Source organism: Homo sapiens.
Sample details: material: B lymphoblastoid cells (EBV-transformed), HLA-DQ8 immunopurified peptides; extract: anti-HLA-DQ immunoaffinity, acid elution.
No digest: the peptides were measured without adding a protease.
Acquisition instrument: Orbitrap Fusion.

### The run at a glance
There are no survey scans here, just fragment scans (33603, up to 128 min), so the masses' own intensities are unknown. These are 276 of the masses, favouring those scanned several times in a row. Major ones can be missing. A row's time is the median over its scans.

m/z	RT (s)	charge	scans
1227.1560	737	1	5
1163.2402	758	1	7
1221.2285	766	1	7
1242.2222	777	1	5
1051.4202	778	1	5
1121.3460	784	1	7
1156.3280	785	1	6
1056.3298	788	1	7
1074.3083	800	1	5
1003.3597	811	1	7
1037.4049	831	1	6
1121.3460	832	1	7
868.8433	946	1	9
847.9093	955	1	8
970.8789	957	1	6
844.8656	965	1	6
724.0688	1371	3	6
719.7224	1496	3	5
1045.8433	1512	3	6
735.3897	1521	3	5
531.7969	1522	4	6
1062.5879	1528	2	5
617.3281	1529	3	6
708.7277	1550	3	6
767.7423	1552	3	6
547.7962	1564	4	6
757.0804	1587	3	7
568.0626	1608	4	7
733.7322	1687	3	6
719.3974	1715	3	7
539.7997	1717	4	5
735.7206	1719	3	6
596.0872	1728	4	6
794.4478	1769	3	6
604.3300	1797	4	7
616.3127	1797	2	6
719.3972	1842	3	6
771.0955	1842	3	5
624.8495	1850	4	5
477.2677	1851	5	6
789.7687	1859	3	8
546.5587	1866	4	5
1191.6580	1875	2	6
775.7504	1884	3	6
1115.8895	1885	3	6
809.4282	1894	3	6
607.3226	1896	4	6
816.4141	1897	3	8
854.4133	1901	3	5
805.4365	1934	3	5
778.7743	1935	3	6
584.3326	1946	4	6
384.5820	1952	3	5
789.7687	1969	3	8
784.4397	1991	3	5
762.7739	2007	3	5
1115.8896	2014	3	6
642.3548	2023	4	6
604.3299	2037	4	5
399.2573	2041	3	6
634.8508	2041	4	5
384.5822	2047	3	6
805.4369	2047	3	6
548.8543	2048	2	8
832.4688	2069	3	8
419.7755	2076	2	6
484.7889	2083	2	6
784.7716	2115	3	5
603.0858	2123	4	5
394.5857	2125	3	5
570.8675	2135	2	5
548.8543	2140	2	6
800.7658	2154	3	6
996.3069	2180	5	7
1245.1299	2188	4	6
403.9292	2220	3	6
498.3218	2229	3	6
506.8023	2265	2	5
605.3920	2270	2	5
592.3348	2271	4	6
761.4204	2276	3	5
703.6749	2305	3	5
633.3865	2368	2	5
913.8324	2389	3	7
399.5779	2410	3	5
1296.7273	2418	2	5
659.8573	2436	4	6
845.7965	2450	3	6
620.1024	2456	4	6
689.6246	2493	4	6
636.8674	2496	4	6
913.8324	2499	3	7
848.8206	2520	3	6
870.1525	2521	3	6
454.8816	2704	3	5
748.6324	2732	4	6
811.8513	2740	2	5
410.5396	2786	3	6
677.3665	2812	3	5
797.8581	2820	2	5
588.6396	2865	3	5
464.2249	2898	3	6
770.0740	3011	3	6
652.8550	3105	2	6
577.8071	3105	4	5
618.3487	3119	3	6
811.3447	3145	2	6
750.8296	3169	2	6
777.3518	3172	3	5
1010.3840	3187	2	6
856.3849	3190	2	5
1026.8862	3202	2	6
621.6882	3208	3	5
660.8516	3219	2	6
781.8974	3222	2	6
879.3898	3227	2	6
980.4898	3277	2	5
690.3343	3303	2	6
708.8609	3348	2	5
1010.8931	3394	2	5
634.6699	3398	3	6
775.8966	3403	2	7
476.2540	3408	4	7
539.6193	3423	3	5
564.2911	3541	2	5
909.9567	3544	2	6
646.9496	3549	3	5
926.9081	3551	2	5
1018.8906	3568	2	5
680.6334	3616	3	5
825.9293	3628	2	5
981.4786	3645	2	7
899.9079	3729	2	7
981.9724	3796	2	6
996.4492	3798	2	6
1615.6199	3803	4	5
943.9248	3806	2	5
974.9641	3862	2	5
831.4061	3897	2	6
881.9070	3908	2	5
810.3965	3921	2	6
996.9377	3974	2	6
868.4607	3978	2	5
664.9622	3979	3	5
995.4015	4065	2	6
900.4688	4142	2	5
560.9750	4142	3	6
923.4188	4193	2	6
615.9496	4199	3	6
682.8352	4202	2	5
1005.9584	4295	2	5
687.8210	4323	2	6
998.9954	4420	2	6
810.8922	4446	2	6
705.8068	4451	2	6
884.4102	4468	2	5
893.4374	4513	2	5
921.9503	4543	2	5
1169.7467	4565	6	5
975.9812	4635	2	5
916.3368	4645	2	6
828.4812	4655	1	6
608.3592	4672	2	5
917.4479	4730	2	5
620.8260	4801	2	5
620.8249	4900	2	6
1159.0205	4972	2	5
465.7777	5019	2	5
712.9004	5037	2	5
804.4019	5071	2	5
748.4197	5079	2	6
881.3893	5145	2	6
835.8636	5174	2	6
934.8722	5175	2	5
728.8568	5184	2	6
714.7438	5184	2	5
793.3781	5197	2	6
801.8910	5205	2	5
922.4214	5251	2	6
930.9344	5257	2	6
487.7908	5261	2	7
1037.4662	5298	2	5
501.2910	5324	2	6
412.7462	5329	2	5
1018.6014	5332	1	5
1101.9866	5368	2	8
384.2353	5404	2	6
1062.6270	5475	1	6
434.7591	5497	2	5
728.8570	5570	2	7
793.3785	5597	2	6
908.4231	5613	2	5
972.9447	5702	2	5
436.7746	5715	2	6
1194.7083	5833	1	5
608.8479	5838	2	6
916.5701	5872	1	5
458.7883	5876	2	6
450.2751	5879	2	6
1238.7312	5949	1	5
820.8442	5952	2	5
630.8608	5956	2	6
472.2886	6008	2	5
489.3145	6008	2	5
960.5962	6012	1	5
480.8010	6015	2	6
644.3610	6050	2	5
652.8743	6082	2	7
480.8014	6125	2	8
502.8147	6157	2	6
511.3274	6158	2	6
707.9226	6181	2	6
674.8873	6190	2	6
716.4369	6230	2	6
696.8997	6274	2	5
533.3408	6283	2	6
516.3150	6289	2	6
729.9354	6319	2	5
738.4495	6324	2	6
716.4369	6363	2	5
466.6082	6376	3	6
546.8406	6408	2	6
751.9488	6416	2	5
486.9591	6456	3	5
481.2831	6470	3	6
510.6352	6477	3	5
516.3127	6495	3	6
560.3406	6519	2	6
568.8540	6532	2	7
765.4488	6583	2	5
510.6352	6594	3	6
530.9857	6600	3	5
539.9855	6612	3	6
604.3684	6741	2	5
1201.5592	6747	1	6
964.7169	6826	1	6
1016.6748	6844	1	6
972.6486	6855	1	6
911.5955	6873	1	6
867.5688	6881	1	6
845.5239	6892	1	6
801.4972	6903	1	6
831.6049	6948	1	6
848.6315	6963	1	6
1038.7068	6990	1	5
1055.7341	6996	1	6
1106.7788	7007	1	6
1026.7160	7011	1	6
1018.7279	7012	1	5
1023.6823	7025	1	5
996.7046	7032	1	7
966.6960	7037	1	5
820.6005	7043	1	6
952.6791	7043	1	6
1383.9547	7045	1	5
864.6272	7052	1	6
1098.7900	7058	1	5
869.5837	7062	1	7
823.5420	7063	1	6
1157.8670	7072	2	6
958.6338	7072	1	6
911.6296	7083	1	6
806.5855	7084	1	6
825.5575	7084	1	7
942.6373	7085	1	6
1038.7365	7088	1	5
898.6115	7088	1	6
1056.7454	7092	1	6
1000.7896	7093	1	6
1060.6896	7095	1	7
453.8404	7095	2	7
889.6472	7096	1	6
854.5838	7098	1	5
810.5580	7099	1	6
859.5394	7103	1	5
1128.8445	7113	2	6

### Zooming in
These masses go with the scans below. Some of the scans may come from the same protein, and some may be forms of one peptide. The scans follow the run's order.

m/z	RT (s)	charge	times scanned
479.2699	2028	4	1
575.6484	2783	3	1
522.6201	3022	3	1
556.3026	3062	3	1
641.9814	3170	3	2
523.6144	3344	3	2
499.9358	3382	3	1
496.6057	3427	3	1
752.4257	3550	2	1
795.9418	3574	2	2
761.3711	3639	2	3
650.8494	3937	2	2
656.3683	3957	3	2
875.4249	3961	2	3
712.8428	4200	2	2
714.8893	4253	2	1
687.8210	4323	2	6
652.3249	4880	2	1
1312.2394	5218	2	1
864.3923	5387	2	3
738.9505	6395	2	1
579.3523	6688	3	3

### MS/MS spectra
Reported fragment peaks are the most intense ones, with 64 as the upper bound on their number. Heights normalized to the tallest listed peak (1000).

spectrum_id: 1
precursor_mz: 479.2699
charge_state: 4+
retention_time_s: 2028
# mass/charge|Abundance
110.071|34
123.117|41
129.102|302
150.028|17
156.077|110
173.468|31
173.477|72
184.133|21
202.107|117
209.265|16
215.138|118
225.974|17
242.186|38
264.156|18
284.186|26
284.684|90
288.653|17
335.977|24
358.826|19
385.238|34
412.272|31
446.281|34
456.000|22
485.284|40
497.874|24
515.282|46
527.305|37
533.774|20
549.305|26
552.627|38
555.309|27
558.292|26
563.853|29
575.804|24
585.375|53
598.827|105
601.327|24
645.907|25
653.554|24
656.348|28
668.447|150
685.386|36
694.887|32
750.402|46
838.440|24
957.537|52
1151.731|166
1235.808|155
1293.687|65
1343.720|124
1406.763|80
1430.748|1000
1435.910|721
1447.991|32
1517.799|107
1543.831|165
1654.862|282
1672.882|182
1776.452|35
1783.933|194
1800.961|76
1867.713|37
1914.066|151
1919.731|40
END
Best candidate: LKELSFIRAAEESRKH
Confidence in the match: 0.99
Source protein: Serpin B9 (SERPINB9, P50453)
Fragment assignments: 1430.748 = y12, 1654.862 = y14-H2O, 1783.933 = y15-NH3, 1672.882 = y14, 1543.831 = y13, 1343.720 = y11, 156.077 = y1, 598.827 = y10^2+, 1800.961 = y15, 515.282 = y13^3+, 242.186 = b2, 527.305 = y4, 110.071 = immonium H, 656.348 = y5, 558.292 = y14^3+, 533.774 = y9-NH3^2+, 264.156 = y4^2+

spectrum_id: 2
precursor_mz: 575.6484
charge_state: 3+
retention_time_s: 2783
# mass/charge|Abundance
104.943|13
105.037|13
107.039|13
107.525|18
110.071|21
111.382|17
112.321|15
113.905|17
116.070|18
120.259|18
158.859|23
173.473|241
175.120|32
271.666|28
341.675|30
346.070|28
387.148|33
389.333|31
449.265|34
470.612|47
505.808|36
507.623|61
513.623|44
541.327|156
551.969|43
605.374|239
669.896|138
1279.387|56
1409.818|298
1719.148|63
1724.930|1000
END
Best candidate: ADEAEKALGPLLARDR
Confidence in the match: 0.90
Source protein: P-selectin glycoprotein ligand 1 (SELPLG, Q14242)
Fragment assignments: 1724.930 = precursor, 1409.818 = y13, 605.374 = y11^2+, 541.327 = y10^2+, 669.896 = y12^2+, 470.612 = y13^3+, 513.623 = y14^3+, 551.969 = y15^3+, 505.808 = y9^2+, 449.265 = y8^2+, 387.148 = b4, 175.120 = y1

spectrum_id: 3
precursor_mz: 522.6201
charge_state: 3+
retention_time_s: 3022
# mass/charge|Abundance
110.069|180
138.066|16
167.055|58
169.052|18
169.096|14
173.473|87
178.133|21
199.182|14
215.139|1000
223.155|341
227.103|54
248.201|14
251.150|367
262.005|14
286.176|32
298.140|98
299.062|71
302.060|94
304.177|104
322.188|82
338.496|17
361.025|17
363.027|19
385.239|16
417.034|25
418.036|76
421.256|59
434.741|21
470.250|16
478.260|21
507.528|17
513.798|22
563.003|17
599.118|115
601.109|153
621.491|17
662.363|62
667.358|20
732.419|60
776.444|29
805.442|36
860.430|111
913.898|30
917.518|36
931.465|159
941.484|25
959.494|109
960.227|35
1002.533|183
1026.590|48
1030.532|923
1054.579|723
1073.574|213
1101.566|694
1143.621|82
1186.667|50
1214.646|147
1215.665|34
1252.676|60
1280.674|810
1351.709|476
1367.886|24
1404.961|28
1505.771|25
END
Best candidate: HLAVSFGRSVPEAPV
Confidence in the match: 0.99
Source protein: Immunoglobulin superfamily member 8 (IGSF8, Q969P0)
Fragment assignments: 215.139 = y2, 1280.674 = b12, 1054.579 = b10, 1351.709 = b13, 251.150 = b2, 223.155 = a2, 110.069 = immonium H, 304.177 = b3-H2O, 298.140 = internal PEA, 322.188 = b3, 1252.676 = a12, 421.256 = b4, 227.103 = internal PE, 1026.590 = a10, 286.176 = y3, 478.260 = b9^2+, 434.741 = b8^2+, 667.358 = b13-H2O^2+, 169.096 = internal AP

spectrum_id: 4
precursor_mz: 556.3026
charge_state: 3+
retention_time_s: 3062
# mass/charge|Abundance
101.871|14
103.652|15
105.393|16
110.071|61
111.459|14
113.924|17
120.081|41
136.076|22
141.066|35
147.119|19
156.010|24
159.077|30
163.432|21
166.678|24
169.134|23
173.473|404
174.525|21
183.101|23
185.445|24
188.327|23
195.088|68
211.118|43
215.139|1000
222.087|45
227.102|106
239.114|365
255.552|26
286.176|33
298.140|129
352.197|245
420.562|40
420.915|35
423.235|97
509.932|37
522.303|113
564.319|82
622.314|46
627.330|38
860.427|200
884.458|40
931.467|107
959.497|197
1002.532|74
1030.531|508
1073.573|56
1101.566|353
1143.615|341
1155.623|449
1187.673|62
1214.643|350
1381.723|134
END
Relative to scan 3, the neutral mass is about 101.05 Da heavier. Recurring here: scan 3's y2 and y3. Moved by the same mass: scan 3's b2 to 352.197 (b3 here), b3 to 423.235 (b4 here), b4 to 522.303 (b5 here), b10 to 1155.623 (b11 here), b12 to 1381.723 (b13 here).
Best candidate: THLAVSFGRSVPEAPV
Confidence in the match: 0.90
Source protein: Immunoglobulin superfamily member 8 (IGSF8, Q969P0)
Fragment assignments: 215.139 = y2, 1155.623 = b11, 239.114 = b2, 352.197 = b3, 1381.723 = b13, 298.140 = internal PEA, 522.303 = b5, 227.102 = internal PE, 423.235 = b4, 110.071 = immonium H, 211.118 = a2, 120.081 = immonium F, 286.176 = y3

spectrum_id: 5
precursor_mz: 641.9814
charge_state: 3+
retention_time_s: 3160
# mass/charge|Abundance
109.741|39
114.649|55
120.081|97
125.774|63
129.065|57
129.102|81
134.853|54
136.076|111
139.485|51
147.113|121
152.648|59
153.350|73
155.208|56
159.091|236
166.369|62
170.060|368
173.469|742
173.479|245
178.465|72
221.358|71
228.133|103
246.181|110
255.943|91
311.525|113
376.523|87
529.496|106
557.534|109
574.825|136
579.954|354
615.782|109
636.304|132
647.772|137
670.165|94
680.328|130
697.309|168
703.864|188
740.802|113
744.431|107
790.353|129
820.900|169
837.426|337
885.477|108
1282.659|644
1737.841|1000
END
Best candidate: WPSM(+15.99)EEGTRAFGDVVVK
Confidence in the match: 0.99
Source protein: Receptor-type tyrosine-protein phosphatase C (PTPRC, P08575)
Fragment assignments: 1737.841 = y16, 579.954 = y16^3+, 159.091 = immonium W, 703.864 = y13^2+, 820.900 = y15^2+, 574.825 = y11^2+, 636.304 = precursor-NH3^3+, 790.353 = b14^2+, 147.113 = y1, 740.802 = b13^2+, 246.181 = y2, 120.081 = immonium F, 129.102 = y1-H2O

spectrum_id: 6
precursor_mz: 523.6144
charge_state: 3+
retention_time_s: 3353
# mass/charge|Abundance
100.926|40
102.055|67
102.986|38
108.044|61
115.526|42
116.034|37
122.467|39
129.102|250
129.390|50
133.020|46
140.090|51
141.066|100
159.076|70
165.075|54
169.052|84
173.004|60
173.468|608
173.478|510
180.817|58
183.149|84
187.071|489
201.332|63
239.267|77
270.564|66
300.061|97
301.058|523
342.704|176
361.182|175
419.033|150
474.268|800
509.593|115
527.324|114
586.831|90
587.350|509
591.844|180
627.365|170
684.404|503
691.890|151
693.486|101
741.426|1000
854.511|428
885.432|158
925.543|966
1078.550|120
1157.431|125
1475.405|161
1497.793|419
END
Best candidate: ADEAEKALGPLLARD
Confidence in the match: 0.99
Source protein: P-selectin glycoprotein ligand 1 (SELPLG, Q14242)
Fragment assignments: 741.426 = y7, 925.543 = y9, 474.268 = y4, 587.350 = y5, 684.404 = y6, 187.071 = b2, 854.511 = y8, 1497.793 = y14, 591.844 = y11^2+, 342.704 = y6^2+, 361.182 = y3, 627.365 = y12^2+, 885.432 = b9, 691.890 = y13^2+, 1078.550 = b11-NH3, 527.324 = y10^2+, 159.076 = a2, 102.055 = immonium E, 116.034 = y1-H2O

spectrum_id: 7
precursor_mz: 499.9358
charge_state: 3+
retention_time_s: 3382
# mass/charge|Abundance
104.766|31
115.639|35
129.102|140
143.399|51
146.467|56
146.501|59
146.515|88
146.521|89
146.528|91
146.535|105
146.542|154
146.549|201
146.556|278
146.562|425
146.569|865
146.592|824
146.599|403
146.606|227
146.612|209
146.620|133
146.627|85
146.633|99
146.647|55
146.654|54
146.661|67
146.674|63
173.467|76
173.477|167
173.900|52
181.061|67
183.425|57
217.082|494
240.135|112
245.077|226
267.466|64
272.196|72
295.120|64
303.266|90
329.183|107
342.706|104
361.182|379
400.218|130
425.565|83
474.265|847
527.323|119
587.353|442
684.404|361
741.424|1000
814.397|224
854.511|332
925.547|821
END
Compared with scan 6, this peptide measures about 71.04 Da lighter. Shared peaks include scan 6's y4, y5, y6, y6^2+, y7, y8, y9 and y10^2+. Moved by the same mass: that scan's b9 to 814.397 (b8 here).
Best candidate: DEAEKALGPLLARD
Confidence in the match: 0.99
Source protein: P-selectin glycoprotein ligand 1 (SELPLG, Q14242)
Fragment assignments: 741.424 = y7, 474.265 = y4, 925.547 = y9, 217.082 = a2, 587.353 = y5, 361.182 = y3, 684.404 = y6, 854.511 = y8, 245.077 = b2, 814.397 = b8, 400.218 = internal AEKA, 527.323 = y10^2+, 329.183 = internal AEK, 342.706 = y6^2+

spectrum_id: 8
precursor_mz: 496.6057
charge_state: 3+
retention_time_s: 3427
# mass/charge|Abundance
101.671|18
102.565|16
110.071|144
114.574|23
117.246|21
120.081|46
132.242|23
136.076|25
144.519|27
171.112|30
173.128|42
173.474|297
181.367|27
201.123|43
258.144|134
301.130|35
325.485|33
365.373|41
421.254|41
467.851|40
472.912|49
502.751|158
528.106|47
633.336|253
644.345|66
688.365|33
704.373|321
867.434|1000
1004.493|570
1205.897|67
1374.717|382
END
Best candidate: ISGLIHYAPVFRD
Confidence in the match: 0.99
Source protein: Adenosine deaminase 2 (ADA2, Q9NZK5)
Fragment assignments: 867.434 = y7, 1004.493 = y8, 1374.717 = y12, 704.373 = y6, 633.336 = y5, 502.751 = y8^2+, 110.071 = immonium H, 258.144 = b3, 644.345 = y11^2+, 120.081 = immonium F, 201.123 = b2, 173.128 = a2, 421.254 = internal GLIH, 301.130 = internal HY, 171.112 = internal GL, 136.076 = immonium Y

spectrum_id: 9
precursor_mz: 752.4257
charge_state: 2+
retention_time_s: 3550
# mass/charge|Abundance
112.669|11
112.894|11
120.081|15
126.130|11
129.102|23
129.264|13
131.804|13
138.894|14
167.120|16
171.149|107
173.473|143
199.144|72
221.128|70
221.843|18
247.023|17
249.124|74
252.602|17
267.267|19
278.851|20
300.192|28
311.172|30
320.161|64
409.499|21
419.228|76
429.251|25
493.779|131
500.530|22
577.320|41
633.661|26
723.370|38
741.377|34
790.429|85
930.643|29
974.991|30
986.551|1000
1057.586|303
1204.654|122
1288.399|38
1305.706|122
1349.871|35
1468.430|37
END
Best candidate: VVTFAPVNVTTEVK
Confidence in the match: 0.90
Source protein: Elongation factor 1-alpha 1 (EEF1A1, P68104) (or a close relative)
Fragment assignments: 986.551 = y9, 1057.586 = y10, 493.779 = y9^2+, 1204.654 = y11, 1305.706 = y12, 171.149 = a2, 790.429 = y7, 419.228 = internal VTFA, 249.124 = internal TF, 199.144 = b2, 221.128 = internal TF-CO, 320.161 = internal TFA, 577.320 = y5, 311.172 = internal PVN, 300.192 = b3, 429.251 = b4-H2O, 129.102 = y1-H2O, 120.081 = immonium F

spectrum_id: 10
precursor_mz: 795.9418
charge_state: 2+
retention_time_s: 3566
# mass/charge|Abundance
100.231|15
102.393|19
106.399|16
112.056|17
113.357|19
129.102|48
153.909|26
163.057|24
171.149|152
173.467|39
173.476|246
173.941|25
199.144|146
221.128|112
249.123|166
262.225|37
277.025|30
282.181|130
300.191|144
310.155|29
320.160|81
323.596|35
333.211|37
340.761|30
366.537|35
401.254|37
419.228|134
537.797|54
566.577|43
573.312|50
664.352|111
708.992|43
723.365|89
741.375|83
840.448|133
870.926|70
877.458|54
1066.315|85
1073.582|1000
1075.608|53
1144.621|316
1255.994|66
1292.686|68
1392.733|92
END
Compared with scan 9, the neutral mass is about 87.03 Da heavier. The peaks in common include that scan's b2 and b3. Moved by the same mass: scan 9's y5 to 664.352 (y6 here), y7 to 877.458 (y8 here), y9 to 1073.582 (y10 here), y10 to 1144.621 (y11 here), y12 to 1392.733 (y13 here).
Best candidate: VVTFAPVNVTTEVKS
Confidence in the match: 0.99
Source protein: Elongation factor 1-alpha 1 (EEF1A1, P68104) (or a close relative)
Fragment assignments: 1073.582 = y10, 1144.621 = y11, 249.123 = internal TF, 171.149 = a2, 199.144 = b2, 300.191 = b3, 419.228 = internal VTFA, 282.181 = b3-H2O, 221.128 = internal TF-CO, 664.352 = y6, 1392.733 = y13, 320.160 = internal TFA, 877.458 = y8, 333.211 = y3

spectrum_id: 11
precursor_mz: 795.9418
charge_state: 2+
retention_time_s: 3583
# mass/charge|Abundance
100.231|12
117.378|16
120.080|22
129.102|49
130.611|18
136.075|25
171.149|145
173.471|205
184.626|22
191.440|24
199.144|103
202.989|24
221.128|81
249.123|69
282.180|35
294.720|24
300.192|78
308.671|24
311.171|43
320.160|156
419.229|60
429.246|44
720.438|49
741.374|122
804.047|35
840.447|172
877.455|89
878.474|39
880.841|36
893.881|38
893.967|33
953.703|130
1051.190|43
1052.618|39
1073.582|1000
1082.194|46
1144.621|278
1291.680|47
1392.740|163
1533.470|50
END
Same precursor as scan 10 and at about the same time. Recurring here: that scan's b2, b3, y8, y10, y11 and y13.
Best candidate: VVTFAPVNVTTEVKS
Confidence in the match: 0.90
Source protein: Elongation factor 1-alpha 1 (EEF1A1, P68104) (or a close relative)
Fragment assignments: 1073.582 = y10, 1144.621 = y11, 1392.740 = y13, 320.160 = internal TFA, 171.149 = a2, 199.144 = b2, 877.455 = y8, 221.128 = internal TF-CO, 300.192 = b3, 249.123 = internal TF, 419.229 = internal VTFA, 1291.680 = y12, 429.246 = b4-H2O, 311.171 = internal PVN, 282.180 = b3-H2O, 120.080 = immonium F

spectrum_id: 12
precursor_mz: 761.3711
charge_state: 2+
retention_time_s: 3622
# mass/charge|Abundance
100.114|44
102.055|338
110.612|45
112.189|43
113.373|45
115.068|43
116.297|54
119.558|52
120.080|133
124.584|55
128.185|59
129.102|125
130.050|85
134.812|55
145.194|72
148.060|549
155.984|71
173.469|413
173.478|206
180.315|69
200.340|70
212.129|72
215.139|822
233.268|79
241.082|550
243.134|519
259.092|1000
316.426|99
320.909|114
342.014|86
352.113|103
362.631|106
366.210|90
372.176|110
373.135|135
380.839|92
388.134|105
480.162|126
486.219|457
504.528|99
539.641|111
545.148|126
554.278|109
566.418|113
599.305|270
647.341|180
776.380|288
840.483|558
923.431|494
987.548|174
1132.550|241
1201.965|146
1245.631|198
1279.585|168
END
Best candidate: IEENIKIFEEEE
Confidence in the match: 0.99
Source protein: Integral membrane protein 2B (ITM2B, Q9Y287)
Fragment assignments: 259.092 = y2-H2O, 215.139 = a2, 840.483 = b7, 148.060 = y1, 243.134 = b2, 923.431 = y7, 486.219 = b4, 102.055 = immonium E, 599.305 = b5, 1132.550 = y9-H2O, 1245.631 = b10, 987.548 = b8, 373.135 = internal EEN, 120.080 = immonium F, 372.176 = b3, 388.134 = y3-H2O, 130.050 = y1-H2O

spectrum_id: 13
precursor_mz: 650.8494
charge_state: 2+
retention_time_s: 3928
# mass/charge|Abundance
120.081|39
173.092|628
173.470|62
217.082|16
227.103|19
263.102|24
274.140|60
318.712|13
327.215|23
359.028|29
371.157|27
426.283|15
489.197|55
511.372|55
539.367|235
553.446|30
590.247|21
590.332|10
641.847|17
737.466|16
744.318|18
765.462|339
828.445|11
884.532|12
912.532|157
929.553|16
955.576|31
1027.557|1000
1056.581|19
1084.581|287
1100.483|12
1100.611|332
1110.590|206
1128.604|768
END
Best candidate: GIRVLPEFDTPG
Confidence in the match: 0.99
Source protein: Beta-hexosaminidase subunit beta (HEXB, P07686)
Fragment assignments: 1027.557 = b9, 1128.604 = b10, 173.092 = y2, 765.462 = b7, 1100.611 = a10, 539.367 = b5, 1110.590 = b10-H2O, 912.532 = b8, 274.140 = y3, 511.372 = a5, 489.197 = internal PEFD, 120.081 = immonium F, 371.157 = y4-H2O, 263.102 = internal FD, 327.215 = b3, 590.247 = internal PEFDT, 227.103 = internal PE, 744.318 = y7-H2O, 641.847 = precursor-H2O^2+, 737.466 = a7, 217.082 = internal DT, 426.283 = b4, 318.712 = b6^2+, 884.532 = a8

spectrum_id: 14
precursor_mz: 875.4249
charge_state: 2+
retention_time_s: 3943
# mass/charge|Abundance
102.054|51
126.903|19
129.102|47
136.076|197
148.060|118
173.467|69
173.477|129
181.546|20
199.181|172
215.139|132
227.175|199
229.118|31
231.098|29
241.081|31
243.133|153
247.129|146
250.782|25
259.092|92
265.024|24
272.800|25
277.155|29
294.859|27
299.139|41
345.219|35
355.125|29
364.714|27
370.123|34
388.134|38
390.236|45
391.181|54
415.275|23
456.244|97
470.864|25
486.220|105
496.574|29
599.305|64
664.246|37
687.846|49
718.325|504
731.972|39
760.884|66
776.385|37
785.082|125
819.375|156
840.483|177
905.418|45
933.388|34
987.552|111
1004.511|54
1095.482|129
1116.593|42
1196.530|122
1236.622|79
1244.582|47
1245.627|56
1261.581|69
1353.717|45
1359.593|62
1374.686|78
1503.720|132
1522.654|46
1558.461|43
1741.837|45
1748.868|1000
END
Against scan 12, this peptide measures about 228.11 Da heavier. Shared peaks include scan 12's b2, b4, b5, b7, b8, b10 and y1.
Best candidate: IEENIKIFEEEEVE
Confidence in the match: 0.99
Source protein: Integral membrane protein 2B (ITM2B, Q9Y287)
Fragment assignments: 840.483 = b7, 243.133 = b2, 247.129 = y2, 1503.720 = b12, 215.139 = a2, 148.060 = y1, 987.552 = b8, 486.220 = b4, 1374.686 = b11, 599.305 = b5, 1245.627 = b10, 102.054 = immonium E, 687.846 = b11^2+, 1116.593 = b9, 388.134 = internal EEE, 370.123 = internal EEE-H2O, 229.118 = y2-H2O
Another precursor seems to contribute: LLYYTEFTPTEKDE (2+, m/z 874.92): 227.175 = b2, 390.236 = b3, 391.181 = y3, 718.325 = y6, 819.375 = y7, 1095.482 = y9, 1196.530 = y10, 1359.593 = y11, 1522.654 = y12

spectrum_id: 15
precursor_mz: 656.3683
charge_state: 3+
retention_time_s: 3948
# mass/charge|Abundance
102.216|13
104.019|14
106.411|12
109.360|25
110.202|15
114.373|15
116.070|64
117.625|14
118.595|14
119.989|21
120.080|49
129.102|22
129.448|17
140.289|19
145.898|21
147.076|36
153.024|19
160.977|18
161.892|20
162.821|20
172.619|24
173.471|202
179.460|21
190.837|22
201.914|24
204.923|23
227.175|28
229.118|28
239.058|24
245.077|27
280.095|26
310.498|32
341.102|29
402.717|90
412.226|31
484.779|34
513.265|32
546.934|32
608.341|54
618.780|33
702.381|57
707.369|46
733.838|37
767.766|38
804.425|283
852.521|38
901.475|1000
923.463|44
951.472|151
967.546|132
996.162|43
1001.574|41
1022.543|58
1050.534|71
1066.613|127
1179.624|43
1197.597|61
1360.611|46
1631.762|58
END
Best candidate: APDKTLILDVPPGVEKFQ
Confidence in the match: 0.90
Source protein: Receptor-type tyrosine-protein phosphatase C (PTPRC, P08575)
Fragment assignments: 901.475 = y8, 804.425 = y7, 967.546 = b9, 1066.613 = b10, 402.717 = y7^2+, 608.341 = b6-H2O, 120.080 = immonium F, 707.369 = y6, 852.521 = b8, 147.076 = y1, 513.265 = b5, 227.175 = internal LI, 229.118 = internal LD

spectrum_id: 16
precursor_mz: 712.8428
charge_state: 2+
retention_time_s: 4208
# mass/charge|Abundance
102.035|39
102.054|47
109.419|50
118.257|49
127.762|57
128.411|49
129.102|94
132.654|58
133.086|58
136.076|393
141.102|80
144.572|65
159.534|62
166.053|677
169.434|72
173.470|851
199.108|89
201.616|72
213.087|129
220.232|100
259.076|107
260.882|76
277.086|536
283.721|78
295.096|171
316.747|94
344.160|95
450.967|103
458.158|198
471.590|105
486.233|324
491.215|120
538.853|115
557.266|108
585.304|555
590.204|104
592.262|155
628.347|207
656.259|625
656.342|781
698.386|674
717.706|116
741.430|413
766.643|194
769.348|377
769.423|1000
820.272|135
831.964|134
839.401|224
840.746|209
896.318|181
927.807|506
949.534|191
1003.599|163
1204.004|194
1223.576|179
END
Best candidate: APPQYVLPTYEM(+15.99)
Confidence in the match: 0.98
Source protein: Lysosomal-associated transmembrane protein 4A (LAPTM4A, Q15012)
Fragment assignments: 769.423 = b7, 656.342 = b6, 166.053 = y1, 698.386 = internal PPQYVL, 656.259 = y5, 585.304 = internal PPQYV, 277.086 = y2-H2O, 741.430 = a7, 136.076 = immonium Y, 769.348 = y6, 486.233 = internal PPQY, 628.347 = a6, 458.158 = y3, 295.096 = y2, 592.262 = y5-CH4SO, 491.215 = internal PTYE, 557.266 = b5, 141.102 = a2, 102.054 = immonium E

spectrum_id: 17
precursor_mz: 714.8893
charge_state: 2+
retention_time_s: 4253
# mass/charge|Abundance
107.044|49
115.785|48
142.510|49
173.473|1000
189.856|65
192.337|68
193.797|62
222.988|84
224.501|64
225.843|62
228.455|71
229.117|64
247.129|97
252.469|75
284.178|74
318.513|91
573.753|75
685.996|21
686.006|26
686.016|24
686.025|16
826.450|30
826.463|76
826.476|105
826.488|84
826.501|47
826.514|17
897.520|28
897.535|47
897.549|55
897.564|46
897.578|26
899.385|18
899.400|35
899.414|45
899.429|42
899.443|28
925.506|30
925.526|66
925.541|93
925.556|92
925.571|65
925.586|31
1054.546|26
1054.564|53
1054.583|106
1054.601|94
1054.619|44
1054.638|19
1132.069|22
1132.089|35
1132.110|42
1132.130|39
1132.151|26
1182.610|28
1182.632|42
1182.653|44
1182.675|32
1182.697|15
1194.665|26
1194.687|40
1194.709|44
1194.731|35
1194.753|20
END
Best candidate: IDSLRALGVEQDL
Confidence in the match: 0.75
Source protein: Interferon-induced GTP-binding protein Mx1 (MX1, P20591) (or a close relative), if the peptide is right
Fragment assignments: 1054.583 = b10, 826.476 = b8, 247.129 = y2, 925.541 = b9, 229.117 = b2, 897.549 = a9, 1182.653 = b11

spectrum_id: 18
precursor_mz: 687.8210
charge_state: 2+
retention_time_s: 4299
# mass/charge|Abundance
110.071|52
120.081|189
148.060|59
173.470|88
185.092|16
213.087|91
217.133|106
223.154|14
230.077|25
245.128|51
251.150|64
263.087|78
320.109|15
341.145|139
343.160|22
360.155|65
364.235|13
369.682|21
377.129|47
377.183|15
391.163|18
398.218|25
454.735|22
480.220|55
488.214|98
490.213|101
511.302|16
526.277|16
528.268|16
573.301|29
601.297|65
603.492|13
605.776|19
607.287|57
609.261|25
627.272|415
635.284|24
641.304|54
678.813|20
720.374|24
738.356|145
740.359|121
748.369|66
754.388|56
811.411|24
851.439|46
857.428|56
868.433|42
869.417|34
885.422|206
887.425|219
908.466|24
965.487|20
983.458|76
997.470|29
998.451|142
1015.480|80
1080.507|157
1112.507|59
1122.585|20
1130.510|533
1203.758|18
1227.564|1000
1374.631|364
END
Best candidate: FPDQFIHLGGDE
Confidence in the match: 0.99
Source protein: Beta-hexosaminidase subunit beta (HEXB, P07686)
Fragment assignments: 1130.510 = y10, 627.272 = y6, 1374.631 = precursor, 887.425 = y8, 885.422 = b7, 120.081 = immonium F, 738.356 = internal PDQFIH, 998.451 = y9-NH3, 341.145 = internal PDQ, 740.359 = y7, 217.133 = a2, 490.213 = y5, 488.214 = b4, 213.087 = internal PD, 1015.480 = y9, 263.087 = y2, 748.369 = b6, 360.155 = b3, 601.297 = internal PDQFI, 251.150 = internal IH, 148.060 = y1, 1112.507 = y10-H2O, 607.287 = a5, 857.428 = a7, 110.071 = immonium H, 245.128 = b2, 377.129 = y4, 869.417 = y8-H2O, 997.470 = y9-H2O, 398.218 = internal FIH, 609.261 = y6-H2O, 230.077 = internal GGD, 635.284 = b5, 720.374 = a6, 343.160 = internal LGGD, 678.813 = precursor-H2O^2+, 605.776 = b11-NH3^2+, 391.163 = internal DQF, 511.302 = internal FIHL, 185.092 = internal PD-CO, 528.268 = b9^2+, 526.277 = internal QFIH, 320.109 = y3, 223.154 = internal IH-CO, 364.235 = internal IHL

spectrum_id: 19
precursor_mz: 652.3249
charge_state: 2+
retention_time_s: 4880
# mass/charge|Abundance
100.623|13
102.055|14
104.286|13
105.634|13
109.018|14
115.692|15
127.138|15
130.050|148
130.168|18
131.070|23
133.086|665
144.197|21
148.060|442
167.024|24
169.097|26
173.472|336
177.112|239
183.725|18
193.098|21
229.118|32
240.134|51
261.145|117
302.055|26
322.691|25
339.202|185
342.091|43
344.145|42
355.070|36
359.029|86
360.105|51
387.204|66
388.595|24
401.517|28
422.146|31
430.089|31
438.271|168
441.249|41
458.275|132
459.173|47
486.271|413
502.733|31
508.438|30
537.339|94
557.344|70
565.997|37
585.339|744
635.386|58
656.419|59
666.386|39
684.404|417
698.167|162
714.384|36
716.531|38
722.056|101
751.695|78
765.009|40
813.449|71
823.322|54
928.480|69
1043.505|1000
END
Best candidate: FPAAVVVEDDLE
Confidence in the match: 0.99
Source protein: Alpha-1,3-mannosyl-glycoprotein 2-beta-N-acetylglucosaminyltransferase (MGAT1, P26572)
Fragment assignments: 1043.505 = b10, 585.339 = b6, 148.060 = y1, 684.404 = b7, 486.271 = b5, 339.202 = internal PAAV, 438.271 = internal PAAVV, 130.050 = y1-H2O, 458.275 = a5, 261.145 = y2, 537.339 = internal PAAVVV, 813.449 = b8, 557.344 = a6, 928.480 = b9, 387.204 = b4, 240.134 = internal PAA, 360.105 = internal EDD, 459.173 = internal VEDD, 342.091 = internal EDD-H2O, 344.145 = internal VED, 229.118 = internal VE, 169.097 = internal PA, 102.055 = immonium E

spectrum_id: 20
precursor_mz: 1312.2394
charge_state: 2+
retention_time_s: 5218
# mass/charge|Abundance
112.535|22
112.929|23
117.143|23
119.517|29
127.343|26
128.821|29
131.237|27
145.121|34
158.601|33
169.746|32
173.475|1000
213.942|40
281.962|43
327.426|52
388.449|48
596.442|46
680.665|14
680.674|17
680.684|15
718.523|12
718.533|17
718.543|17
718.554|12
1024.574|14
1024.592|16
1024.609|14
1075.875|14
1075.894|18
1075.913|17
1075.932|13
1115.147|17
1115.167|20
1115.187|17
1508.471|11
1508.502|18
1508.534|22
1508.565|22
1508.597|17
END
Best candidate: no confident match

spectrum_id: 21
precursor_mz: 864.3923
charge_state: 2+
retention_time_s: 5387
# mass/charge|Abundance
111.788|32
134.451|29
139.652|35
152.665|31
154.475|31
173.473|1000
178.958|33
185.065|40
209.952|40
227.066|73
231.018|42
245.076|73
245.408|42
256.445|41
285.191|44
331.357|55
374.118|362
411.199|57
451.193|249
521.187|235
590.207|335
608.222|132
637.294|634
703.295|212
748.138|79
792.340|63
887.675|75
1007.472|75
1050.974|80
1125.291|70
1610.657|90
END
Best candidate: (+42.01)-SDEFSLADALPEHSPA
Confidence in the match: 0.99
Source protein: MAPK-interacting and spindle-stabilizing protein-like (MAPK1IP1L, Q8NDC0)
Fragment assignments: 637.294 = y6, 374.118 = b3, 590.207 = b5-H2O, 451.193 = internal PEHS, 521.187 = b4, 703.295 = b6-H2O, 608.222 = b5, 1007.472 = y10, 227.066 = b2-H2O, 245.076 = b2, 792.340 = b7, 411.199 = y4

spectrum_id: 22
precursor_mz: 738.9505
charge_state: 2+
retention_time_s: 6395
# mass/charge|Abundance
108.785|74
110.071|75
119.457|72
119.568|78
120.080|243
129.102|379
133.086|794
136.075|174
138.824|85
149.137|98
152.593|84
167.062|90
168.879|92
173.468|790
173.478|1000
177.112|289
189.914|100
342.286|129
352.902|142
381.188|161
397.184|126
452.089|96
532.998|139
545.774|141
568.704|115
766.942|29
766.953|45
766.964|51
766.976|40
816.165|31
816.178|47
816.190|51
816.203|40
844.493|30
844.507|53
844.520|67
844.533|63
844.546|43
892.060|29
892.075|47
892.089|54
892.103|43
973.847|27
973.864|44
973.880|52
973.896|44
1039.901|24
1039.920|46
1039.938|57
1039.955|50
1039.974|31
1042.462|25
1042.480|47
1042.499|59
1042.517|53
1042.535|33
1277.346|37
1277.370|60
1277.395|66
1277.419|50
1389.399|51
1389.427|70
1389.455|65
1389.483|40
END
Best candidate: no confident match

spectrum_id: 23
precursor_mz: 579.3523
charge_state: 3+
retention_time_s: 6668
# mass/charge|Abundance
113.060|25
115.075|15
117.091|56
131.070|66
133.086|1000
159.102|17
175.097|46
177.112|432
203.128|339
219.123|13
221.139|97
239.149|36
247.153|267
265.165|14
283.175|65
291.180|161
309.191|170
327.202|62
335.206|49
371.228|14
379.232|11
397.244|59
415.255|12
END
Best candidate: no confident match

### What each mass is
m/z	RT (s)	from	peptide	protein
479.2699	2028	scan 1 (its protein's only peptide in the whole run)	LKELSFIRAAEESRKH	SERPINB9 (rests on one peptide)
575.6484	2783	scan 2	ADEAEKALGPLLARDR	SELPLG
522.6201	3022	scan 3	HLAVSFGRSVPEAPV	IGSF8
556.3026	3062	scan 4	THLAVSFGRSVPEAPV	IGSF8
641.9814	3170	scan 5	WPSM(+15.99)EEGTRAFGDVVVK	PTPRC
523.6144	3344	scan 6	ADEAEKALGPLLARD	SELPLG
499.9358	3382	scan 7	DEAEKALGPLLARD	SELPLG
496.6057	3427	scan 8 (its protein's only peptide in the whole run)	ISGLIHYAPVFRD	ADA2 (rests on one peptide)
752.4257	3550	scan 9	VVTFAPVNVTTEVK	EEF1A1 (or a close relative)
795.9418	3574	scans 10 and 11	VVTFAPVNVTTEVKS	EEF1A1 (or a close relative)
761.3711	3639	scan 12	IEENIKIFEEEE	ITM2B
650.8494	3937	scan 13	GIRVLPEFDTPG	HEXB
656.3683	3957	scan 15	APDKTLILDVPPGVEKFQ	PTPRC
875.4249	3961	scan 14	IEENIKIFEEEEVE	ITM2B
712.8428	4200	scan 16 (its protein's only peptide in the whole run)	APPQYVLPTYEM(+15.99)	LAPTM4A (rests on one peptide)
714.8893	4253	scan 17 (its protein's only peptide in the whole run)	IDSLRALGVEQDL (uncertain)	MX1 (or a close relative), if the peptide is right (rests on one peptide)
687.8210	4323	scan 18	FPDQFIHLGGDE	HEXB
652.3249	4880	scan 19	FPAAVVVEDDLE	MGAT1
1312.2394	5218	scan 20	unknown	-
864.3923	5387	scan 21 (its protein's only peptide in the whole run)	(+42.01)-SDEFSLADALPEHSPA	MAPK1IP1L (rests on one peptide)
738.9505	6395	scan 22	unknown	-
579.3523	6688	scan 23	unknown	-

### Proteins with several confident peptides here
- Scans 2, 6 and 7: 3 peptides of P-selectin glycoprotein ligand 1 (SELPLG, Q14242). These scans cover residues 25-40 of its 412 residues.
- Scans 3 and 4: 2 peptides of Immunoglobulin superfamily member 8 (IGSF8, Q969P0). These scans cover residues 196-211 of its 613 residues.
- Scans 5 and 15: 2 peptides of Receptor-type tyrosine-protein phosphatase C (PTPRC, P08575). These scans cover residues 290-307 and 766-782 of its 1306 residues.
- Scans 9, 10 and 11: 2 peptides of Elongation factor 1-alpha 1 (EEF1A1, P68104). These scans cover residues 277-291 of its 462 residues. Each could also come from a close relative.
- Scans 12 and 14: 2 peptides of Integral membrane protein 2B (ITM2B, Q9Y287). These scans cover residues 115-128 of its 266 residues.
- Scans 13 and 18: 2 peptides of Beta-hexosaminidase subunit beta (HEXB, P07686). These scans cover residues 282-293 and 344-355 of its 556 residues.